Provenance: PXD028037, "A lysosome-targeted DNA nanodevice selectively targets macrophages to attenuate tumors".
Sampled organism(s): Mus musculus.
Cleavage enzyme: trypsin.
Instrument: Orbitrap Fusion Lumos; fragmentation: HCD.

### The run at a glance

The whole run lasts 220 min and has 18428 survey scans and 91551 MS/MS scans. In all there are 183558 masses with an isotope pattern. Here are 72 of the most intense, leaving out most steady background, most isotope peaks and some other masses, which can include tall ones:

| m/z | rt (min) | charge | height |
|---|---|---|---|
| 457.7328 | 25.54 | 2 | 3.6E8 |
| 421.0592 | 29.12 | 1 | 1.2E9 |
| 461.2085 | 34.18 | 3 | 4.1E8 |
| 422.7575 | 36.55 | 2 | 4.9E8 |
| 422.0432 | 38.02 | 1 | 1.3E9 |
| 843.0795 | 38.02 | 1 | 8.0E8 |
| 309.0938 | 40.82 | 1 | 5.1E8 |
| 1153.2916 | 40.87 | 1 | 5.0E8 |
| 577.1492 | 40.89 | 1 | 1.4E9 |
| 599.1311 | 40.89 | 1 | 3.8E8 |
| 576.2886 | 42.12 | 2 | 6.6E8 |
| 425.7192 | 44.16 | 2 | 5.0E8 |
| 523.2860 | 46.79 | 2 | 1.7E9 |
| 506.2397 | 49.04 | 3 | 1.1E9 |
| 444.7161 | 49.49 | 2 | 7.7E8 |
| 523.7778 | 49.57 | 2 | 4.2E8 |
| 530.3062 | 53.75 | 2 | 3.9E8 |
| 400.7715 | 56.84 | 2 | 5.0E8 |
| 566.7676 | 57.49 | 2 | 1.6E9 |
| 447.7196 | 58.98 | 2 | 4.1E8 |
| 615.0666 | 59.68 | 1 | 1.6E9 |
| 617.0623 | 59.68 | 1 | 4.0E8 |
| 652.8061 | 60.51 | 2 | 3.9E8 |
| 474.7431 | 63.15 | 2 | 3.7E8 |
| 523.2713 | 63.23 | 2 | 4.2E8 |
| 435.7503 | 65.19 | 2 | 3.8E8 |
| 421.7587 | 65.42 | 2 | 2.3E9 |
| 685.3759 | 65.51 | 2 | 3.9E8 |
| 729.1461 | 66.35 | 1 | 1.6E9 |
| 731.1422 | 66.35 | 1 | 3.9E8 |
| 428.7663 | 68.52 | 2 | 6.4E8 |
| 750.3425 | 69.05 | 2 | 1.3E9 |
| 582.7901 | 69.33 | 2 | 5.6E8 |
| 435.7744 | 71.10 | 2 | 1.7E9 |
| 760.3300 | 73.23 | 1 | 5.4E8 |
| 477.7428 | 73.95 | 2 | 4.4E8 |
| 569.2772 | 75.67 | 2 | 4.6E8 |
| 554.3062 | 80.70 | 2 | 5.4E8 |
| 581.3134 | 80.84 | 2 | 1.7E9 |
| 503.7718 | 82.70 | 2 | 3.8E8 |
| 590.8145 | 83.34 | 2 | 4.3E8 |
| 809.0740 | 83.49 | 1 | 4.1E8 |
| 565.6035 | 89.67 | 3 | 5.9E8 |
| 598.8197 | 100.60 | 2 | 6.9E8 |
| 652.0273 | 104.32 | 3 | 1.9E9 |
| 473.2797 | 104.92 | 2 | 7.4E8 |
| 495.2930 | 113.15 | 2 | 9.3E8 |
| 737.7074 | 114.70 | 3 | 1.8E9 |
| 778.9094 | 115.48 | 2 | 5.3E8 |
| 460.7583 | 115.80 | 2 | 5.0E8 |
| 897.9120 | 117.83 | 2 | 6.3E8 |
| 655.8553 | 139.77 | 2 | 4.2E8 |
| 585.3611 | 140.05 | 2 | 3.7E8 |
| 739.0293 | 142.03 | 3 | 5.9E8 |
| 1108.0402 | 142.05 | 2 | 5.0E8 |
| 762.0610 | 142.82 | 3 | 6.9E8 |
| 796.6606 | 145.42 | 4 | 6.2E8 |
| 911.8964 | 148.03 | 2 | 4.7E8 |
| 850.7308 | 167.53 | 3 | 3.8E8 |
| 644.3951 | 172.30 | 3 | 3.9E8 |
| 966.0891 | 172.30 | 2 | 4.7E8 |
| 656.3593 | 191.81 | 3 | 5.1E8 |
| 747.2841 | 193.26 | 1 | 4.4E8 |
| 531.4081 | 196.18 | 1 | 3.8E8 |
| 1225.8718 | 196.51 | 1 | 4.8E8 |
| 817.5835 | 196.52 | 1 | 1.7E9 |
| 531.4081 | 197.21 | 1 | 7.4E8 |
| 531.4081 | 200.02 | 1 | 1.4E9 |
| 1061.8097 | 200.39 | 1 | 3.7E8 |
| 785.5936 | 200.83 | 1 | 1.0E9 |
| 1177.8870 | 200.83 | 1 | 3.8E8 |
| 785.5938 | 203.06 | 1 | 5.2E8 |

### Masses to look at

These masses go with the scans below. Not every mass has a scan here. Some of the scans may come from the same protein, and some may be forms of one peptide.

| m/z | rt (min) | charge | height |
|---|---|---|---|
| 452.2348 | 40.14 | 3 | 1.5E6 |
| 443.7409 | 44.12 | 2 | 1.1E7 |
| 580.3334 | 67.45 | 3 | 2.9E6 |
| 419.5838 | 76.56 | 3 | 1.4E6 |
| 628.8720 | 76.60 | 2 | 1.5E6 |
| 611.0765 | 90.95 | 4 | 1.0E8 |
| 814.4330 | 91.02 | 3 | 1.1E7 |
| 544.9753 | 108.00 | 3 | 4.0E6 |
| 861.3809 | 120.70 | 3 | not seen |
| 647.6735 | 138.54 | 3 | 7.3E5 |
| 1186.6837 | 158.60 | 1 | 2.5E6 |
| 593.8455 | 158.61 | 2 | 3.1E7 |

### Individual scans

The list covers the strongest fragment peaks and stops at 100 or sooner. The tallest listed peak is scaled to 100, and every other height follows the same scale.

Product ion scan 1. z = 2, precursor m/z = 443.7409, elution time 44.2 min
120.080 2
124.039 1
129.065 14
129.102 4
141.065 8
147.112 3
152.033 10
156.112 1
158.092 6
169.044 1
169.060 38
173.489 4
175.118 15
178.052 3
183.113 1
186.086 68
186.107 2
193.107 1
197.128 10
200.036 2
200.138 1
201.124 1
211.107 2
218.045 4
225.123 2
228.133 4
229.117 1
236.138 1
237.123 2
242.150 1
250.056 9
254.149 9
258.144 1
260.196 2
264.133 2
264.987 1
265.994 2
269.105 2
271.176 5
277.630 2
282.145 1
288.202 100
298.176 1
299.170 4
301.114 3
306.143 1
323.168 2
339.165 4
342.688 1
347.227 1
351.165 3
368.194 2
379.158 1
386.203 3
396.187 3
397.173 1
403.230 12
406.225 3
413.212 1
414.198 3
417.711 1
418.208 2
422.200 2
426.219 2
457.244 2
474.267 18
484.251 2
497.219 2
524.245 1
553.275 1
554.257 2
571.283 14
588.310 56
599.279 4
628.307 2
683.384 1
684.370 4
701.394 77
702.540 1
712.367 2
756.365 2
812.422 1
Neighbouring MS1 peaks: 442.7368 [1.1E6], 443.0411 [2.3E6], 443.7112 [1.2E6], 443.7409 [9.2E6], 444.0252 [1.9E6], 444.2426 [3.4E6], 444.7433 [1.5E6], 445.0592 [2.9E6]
Putative peptide: AVGANADIR
Reliability: 0.70
Close rivals: none of these (0.30)
Labelled peaks:
y1 175.118
y2 288.202
y3 403.230
y4 474.267
y5 588.310
b3 228.133
b4 299.170
b5 413.212
b6 484.251
b7 599.279
b8 712.367
y1-17 158.092
y2-17 271.176
y3-17 386.203
y4-17 457.244
y5-17 571.283
b5-17 396.187
a3 200.138
a8 684.370
GA internal 129.065
AN internal 186.086
DI-28 internal 201.124
DI internal 229.117
NAD internal 301.114
NADI internal 414.198

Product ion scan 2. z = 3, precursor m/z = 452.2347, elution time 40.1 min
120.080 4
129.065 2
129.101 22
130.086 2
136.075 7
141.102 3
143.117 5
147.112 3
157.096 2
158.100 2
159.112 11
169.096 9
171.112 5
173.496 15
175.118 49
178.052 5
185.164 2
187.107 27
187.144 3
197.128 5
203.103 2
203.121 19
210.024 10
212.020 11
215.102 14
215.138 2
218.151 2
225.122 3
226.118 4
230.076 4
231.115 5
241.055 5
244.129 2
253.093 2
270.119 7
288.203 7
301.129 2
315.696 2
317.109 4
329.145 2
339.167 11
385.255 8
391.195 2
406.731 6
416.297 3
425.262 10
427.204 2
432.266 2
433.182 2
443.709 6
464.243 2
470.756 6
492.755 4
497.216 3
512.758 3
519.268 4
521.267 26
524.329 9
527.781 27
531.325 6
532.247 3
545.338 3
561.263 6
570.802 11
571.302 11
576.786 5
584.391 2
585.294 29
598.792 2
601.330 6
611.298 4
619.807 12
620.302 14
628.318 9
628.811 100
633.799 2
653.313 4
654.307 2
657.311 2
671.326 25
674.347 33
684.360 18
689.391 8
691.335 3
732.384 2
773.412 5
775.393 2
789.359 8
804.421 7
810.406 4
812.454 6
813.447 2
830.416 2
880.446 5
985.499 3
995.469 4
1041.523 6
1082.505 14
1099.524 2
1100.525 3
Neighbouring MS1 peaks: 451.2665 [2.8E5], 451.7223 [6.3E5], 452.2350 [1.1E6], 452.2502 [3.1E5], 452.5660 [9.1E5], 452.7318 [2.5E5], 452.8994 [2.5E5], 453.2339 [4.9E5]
Putative peptide: VDVGGDKC(+57.02)VHLR
Reliability: 0.99
Close rivals: none
From: Cystatin-B (Cstb, Q62426)
Labelled peaks:
y1 175.118
y2 288.203
y3 425.262
y4 524.329
y5 684.360
y6 812.454
y6^2 406.731
y7^2 464.243
y8^2 492.755
y9 1041.523
y9^2 521.267
y10^2 570.802
y11^2 628.318
b2 215.102
b7 671.326
y9-17^2 512.758
y11-17^2 619.807
b7-17 654.307
a2 187.107
GGD internal 230.076
DVGG internal 329.145
y10^2+i 571.302

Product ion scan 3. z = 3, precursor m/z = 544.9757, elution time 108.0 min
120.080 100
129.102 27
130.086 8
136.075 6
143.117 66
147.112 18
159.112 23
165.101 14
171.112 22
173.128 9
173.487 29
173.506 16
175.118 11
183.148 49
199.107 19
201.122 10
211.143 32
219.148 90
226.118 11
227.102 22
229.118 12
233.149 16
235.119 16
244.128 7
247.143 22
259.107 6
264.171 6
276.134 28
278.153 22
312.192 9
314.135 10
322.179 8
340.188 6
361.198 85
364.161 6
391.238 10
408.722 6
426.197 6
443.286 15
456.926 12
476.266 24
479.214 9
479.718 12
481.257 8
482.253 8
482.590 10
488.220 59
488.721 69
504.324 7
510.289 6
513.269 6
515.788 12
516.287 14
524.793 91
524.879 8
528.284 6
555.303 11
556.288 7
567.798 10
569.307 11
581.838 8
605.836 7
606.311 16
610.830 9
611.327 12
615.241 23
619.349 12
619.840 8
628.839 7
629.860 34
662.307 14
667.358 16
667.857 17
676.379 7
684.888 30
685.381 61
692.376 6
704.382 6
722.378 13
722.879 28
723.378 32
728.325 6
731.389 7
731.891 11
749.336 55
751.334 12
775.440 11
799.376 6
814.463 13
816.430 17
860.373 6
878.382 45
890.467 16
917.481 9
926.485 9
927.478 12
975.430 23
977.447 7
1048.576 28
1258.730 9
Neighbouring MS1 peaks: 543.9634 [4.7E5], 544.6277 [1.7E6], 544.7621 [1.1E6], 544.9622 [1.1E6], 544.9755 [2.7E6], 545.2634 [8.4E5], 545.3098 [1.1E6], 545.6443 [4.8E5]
Putative peptide: VFQPLPHENKPLTL
Reliability: 0.99
Close rivals: none
From: Cystatin-B (Cstb, Q62426)
Labelled peaks:
y2 233.149
y4 443.286
y7 814.463
y8^2 476.266
y9 1048.576
y9^2 524.793
y11^2 629.860
b2 247.143
y9-18^2 515.788
y12-18^2 684.888
y12-17^2 685.381
b12-17^2 692.376
a2 219.148
PLT internal 312.192
PHE internal 364.161
immonium F 120.080
y9-18^2+i 516.287

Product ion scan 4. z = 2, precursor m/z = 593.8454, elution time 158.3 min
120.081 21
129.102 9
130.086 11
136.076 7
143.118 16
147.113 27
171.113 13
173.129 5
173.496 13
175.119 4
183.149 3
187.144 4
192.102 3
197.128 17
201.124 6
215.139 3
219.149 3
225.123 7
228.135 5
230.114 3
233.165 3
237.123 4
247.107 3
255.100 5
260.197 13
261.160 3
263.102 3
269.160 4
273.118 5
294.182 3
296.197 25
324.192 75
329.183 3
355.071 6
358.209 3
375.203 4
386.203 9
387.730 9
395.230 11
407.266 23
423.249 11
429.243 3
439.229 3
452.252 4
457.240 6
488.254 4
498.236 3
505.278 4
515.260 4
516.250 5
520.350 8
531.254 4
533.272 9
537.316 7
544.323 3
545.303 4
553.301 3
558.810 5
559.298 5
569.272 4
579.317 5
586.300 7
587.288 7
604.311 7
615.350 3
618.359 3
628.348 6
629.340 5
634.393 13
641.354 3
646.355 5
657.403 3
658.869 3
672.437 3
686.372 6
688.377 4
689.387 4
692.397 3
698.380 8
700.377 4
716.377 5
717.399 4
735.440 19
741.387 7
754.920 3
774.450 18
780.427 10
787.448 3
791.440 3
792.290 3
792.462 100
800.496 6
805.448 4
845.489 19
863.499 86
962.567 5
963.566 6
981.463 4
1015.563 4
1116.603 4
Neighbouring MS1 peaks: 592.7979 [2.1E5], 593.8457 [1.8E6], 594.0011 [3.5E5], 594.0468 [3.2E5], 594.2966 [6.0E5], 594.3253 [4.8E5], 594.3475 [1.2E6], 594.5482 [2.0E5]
Putative peptide: (-17.03)-QIVAGTNLFIK
Reliability: 0.99
Close rivals: none
From: Cystatin-B (Cstb, Q62426)
Labelled peaks:
y1 147.113
y2 260.197
y3 407.266
y4 520.350
y5 634.393
y6 735.440
y7 792.462
y8 863.499
y9 962.567
b2 225.123
b3 324.192
b4 395.230
b5 452.252
b6 553.301
b8 780.427
y1-18 129.102
y1-17 130.086
y7-18 774.450
y7-18^2 387.730
y8-18 845.489
y8-18^2 423.249
a2 197.128
a3 296.197
VA-28 internal 143.118
VA internal 171.113
NL internal 228.135
AGT internal 230.114
LF-28 internal 233.165
LF internal 261.160
GTN internal 273.118
TNL internal 329.183
NLF internal 375.203
GTNL internal 386.203
immonium F 120.081
y9+i 963.566
Likely interfering peptide: YTVGGSETFDSLTDLVEHFKK, 4+, precursor 594.05. Ions: y5 688.377, y6 787.448, y8 1015.563, y9 1116.603

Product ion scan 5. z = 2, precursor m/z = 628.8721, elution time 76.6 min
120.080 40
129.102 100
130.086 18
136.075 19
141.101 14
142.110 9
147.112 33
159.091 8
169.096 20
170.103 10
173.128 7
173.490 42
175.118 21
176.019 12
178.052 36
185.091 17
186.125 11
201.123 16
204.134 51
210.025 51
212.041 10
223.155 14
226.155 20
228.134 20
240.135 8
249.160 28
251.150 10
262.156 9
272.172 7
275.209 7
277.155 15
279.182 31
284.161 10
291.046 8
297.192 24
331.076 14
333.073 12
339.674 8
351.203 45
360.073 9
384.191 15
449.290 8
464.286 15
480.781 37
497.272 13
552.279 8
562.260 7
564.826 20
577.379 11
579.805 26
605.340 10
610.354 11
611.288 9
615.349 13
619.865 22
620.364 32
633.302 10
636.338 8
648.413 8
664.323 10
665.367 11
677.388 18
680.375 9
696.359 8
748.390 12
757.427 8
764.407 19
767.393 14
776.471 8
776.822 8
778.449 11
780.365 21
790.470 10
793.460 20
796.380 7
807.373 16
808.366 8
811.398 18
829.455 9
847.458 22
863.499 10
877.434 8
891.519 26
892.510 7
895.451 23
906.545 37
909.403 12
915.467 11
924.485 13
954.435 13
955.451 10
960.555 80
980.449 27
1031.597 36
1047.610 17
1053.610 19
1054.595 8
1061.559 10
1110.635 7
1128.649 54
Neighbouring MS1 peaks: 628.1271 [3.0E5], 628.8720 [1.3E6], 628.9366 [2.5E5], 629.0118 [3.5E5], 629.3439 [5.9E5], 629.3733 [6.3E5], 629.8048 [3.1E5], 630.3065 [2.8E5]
Putative peptide: KPAPSQALLFGK
Reliability: 0.99
Close rivals: none
From: Branched-chain-amino-acid aminotransferase, mitochondrial (Bcat2, O35855)
Labelled peaks:
y1 147.112
y2 204.134
y3 351.203
y4 464.286
y5 577.379
y6 648.413
y7 776.471
y8 863.499
y9 960.555
y9^2 480.781
y10 1031.597
y11 1128.649
y11^2 564.826
b2 226.155
b3 297.192
b7 680.375
b8 793.460
b9 906.545
b10 1053.610
b11 1110.635
y1-18 129.102
y1-17 130.086
y2-18 186.125
b3-18 279.182
p-18^2 619.865
p-17^2 620.364
APSQ internal 384.191
PSQAL internal 497.272
PAPSQA internal 552.279
PSQALL internal 610.354
immonium F 120.080

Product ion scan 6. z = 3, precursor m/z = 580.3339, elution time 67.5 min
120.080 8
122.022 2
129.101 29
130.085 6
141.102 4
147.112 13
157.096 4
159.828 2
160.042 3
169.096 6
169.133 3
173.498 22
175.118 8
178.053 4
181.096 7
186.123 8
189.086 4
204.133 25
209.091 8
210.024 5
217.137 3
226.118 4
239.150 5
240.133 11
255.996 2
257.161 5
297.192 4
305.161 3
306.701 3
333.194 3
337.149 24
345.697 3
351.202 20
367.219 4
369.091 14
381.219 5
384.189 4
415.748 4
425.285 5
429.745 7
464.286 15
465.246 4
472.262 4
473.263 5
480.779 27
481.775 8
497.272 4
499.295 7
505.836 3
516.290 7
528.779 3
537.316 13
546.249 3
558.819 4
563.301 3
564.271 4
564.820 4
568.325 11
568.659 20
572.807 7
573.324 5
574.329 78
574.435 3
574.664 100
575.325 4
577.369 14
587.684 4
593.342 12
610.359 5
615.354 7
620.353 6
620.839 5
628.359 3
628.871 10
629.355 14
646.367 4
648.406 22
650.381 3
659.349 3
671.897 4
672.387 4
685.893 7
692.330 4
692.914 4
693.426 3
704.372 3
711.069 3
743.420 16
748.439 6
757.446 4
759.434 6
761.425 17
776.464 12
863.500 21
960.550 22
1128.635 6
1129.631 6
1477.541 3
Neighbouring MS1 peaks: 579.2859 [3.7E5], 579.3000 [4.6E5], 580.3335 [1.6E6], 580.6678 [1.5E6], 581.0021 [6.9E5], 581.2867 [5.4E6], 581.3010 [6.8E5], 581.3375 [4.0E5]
Compared with scan 5, the neutral mass is about 482.25 Da heavier. Recurring here: scan 5's y5, y6, y7, y8, y9, y9^2, y11 and y11^2.
Putative peptide: EPQKKPAPSQALLFGK
Reliability: 0.99
Close rivals: none
From: Branched-chain-amino-acid aminotransferase, mitochondrial (Bcat2, O35855)
Labelled peaks:
y1 147.112
y2 204.133
y3 351.202
y4 464.286
y5 577.369
y6 648.406
y7 776.464
y8 863.500
y9 960.550
y9^2 480.779
y10^2 516.290
y11 1128.635
y11^2 564.820
y12^2 628.871
y13^2 692.914
y15^3 537.316
y1-18 129.101
y1-17 130.085
y2-18 186.123
y3-18 333.194
y7-17 759.434
y9-17^2 472.262
y12-17^2 620.353
y14-17^2 748.439
b2-18 209.091
b3-18 337.149
b4-18 465.246
b5-18 593.342
b6-18^2 345.697
b7-18 761.425
b7-18^2 381.219
b8-18^2 429.745
b9-18^2 473.263
b11-18^2 572.807
b12-18^2 629.355
b13-18^2 685.893
p-18^3 574.329
p-17^3 574.664
PA-28 internal 141.102
PA internal 169.096
PQ internal 226.118
QK internal 257.161
KPA internal 297.192
APSQ internal 384.189
KKPA internal 425.285
PSQAL internal 497.272
immonium F 120.080
y11+i 1129.631

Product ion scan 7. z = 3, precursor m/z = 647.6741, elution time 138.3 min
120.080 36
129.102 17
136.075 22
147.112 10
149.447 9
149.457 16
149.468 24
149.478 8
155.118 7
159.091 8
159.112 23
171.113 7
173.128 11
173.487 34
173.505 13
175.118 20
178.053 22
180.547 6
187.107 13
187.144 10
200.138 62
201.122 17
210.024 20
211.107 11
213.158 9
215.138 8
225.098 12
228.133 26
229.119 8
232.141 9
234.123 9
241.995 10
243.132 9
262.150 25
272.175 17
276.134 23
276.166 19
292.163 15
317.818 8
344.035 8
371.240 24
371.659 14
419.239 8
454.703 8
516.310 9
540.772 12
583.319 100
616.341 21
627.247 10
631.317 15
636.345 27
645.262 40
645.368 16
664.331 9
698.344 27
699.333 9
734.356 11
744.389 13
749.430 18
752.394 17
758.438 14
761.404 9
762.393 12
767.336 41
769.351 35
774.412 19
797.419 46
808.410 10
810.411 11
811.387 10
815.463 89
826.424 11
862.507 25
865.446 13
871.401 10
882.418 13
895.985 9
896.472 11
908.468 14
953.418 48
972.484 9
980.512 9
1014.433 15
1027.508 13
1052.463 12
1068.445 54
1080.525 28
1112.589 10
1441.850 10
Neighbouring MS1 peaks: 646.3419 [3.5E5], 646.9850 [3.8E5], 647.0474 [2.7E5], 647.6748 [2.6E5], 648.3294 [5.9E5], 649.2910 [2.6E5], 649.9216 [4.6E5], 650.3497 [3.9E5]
Putative peptide: FQVGQAIEATVVDPDVPR
Reliability: 0.99
Close rivals: none
From: Protein RRP5 homolog (Pdcd11, Q6NS46)
Labelled peaks:
y1 175.118
y2 272.175
y3 371.240
y5 583.319
y5^2 292.163
y6 698.344
y7 797.419
y8 896.472
b2 276.134
b6 631.317
y9-17 980.512
b10-18 1027.508
immonium F 120.080

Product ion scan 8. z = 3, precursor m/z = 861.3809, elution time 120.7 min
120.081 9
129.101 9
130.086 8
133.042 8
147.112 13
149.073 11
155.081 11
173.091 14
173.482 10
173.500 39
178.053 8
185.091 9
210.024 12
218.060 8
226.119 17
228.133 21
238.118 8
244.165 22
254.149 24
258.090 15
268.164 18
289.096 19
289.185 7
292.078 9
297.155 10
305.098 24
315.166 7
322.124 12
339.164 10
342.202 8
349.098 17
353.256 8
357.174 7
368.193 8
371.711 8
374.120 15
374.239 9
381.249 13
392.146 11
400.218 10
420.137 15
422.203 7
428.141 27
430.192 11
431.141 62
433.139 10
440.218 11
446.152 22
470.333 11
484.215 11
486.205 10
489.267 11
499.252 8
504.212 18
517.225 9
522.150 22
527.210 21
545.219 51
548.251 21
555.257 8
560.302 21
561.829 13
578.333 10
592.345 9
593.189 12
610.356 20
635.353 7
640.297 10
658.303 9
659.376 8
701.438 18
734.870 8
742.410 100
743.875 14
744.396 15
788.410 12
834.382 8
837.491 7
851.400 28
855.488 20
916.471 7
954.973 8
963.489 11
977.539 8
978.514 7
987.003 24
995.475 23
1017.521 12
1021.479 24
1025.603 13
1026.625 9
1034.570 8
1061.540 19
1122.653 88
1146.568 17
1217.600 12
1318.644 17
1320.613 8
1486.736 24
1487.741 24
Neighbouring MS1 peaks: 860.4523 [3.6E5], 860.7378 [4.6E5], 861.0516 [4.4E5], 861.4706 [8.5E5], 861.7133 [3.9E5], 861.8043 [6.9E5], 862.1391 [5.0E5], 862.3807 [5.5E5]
Putative peptide: (+42.01)-MMC(+57.02)GAPSATM(+15.99)PATAETQEVADQVK
Reliability: 0.99
Close rivals: none
From: Cystatin-B (Cstb, Q62426)
Labelled peaks:
y1 147.112
y3 374.239
y4 489.267
y5 560.302
y6 659.376
y7 788.410
y8 916.471
y9 1017.521
y10 1146.568
y11 1217.600
y12 1318.644
y14 1486.736
y14^2 743.875
y19^2 995.475
b2 305.098
b4 522.150
b5 593.189
y1-18 129.101
y1-17 130.086
y14-18^2 734.870
immonium C(cam) 133.042
y14+i 1487.741
Likely interfering peptide: ATVQPLPQAAGPSNQPGLLPSVSQPK, 3+, precursor 861.47. Ions: b2 173.091, y2 244.165, b4 400.218, b6 610.356, y7 742.410, y8 855.488, b10 977.539, y10 1025.603, y11 1122.653

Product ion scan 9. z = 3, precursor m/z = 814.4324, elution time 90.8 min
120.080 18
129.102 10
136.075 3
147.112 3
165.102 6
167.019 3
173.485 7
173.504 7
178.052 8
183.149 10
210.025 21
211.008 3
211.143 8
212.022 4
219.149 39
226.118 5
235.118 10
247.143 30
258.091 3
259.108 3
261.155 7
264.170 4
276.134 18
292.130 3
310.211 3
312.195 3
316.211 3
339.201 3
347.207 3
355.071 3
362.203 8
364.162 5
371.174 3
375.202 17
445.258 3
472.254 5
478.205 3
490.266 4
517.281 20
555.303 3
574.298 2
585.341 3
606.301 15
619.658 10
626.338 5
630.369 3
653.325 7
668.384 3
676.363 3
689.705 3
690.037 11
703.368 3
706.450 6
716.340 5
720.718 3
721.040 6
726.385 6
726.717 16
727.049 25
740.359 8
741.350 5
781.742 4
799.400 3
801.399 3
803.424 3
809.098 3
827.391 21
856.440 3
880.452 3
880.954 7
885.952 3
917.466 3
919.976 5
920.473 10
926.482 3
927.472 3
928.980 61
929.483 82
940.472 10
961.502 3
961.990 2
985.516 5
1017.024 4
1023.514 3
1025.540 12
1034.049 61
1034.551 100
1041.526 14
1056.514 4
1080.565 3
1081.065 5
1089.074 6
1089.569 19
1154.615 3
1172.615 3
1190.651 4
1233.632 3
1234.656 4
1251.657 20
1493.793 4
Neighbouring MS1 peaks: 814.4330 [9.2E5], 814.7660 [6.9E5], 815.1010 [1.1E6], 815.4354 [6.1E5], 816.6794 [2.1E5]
Against scan 3, this peptide measures about 808.37 Da heavier. Shared peaks include that scan's b2. Moved by the same mass, divided by the ion's charge: that scan's y2 to 1041.526 (y9 here), y4 to 1251.657 (y11 here), y8^2 to 880.452 (y15^2 here), y9^2 to 928.980 (y16^2 here), y11^2 to 1034.049 (y18^2 here).
Putative peptide: VFQPLPHENKPLTLSSYQTNK
Reliability: 0.99
Close rivals: none
From: Cystatin-B (Cstb, Q62426)
Labelled peaks:
y1 147.112
y2 261.155
y3 362.203
y4 490.266
y5 653.325
y6 740.359
y7 827.391
y8 940.472
y9 1041.526
y10 1154.615
y11 1251.657
y11^2 626.338
y13 1493.793
y15^2 880.452
y16^2 928.980
y17^2 985.516
y18^2 1034.049
y18^3 689.705
b2 247.143
b3 375.202
b4 472.254
b5 585.341
y1-18 129.102
y9-18 1023.514
y11-18 1233.632
y16-18^2 919.976
y16-17^2 920.473
y18-17^2 1025.540
y19-18^2 1089.074
y19-17^2 1089.569
b10-18 1172.615
a2 219.149
a3 347.207
PL-28 internal 183.149
PL internal 211.143
QP internal 226.118
PH internal 235.118
FQ internal 276.134
YQ internal 292.130
QPL internal 339.201
PHE internal 364.162
PLPH internal 445.258
PHEN internal 478.205
PLPHE internal 574.298
PHENK internal 606.301
immonium F 120.080
immonium Y 136.075
y16^2+i 929.483
y18^2+i 1034.551

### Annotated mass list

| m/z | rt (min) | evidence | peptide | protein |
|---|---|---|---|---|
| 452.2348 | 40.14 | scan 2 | VDVGGDKC(+57.02)VHLR | Cstb |
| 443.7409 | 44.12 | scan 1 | AVGANADIR (uncertain) | - |
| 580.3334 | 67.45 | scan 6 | EPQKKPAPSQALLFGK | Bcat2 |
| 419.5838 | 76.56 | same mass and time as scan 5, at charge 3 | KPAPSQALLFGK | Bcat2 |
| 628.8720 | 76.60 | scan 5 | KPAPSQALLFGK | Bcat2 |
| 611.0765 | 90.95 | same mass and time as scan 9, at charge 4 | VFQPLPHENKPLTLSSYQTNK | Cstb |
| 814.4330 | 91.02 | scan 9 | VFQPLPHENKPLTLSSYQTNK | Cstb |
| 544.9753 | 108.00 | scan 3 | VFQPLPHENKPLTL | Cstb |
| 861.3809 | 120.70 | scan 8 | (+42.01)-MMC(+57.02)GAPSATM(+15.99)PATAETQEVADQVK | Cstb |
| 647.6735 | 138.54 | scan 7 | FQVGQAIEATVVDPDVPR | Pdcd11 |
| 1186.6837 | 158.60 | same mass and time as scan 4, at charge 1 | (-17.03)-QIVAGTNLFIK | Cstb |
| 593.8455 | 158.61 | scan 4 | (-17.03)-QIVAGTNLFIK | Cstb |

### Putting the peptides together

- Scans 2, 3, 4, 8 and 9: 5 peptides of Cystatin-B (Cstb, Q62426). These scans cover residues 1-24 and 46-89 of its 98 residues.
- Scans 5 and 6: 2 peptides of Branched-chain-amino-acid aminotransferase, mitochondrial (Bcat2, O35855). These scans cover residues 44-59 of its 393 residues.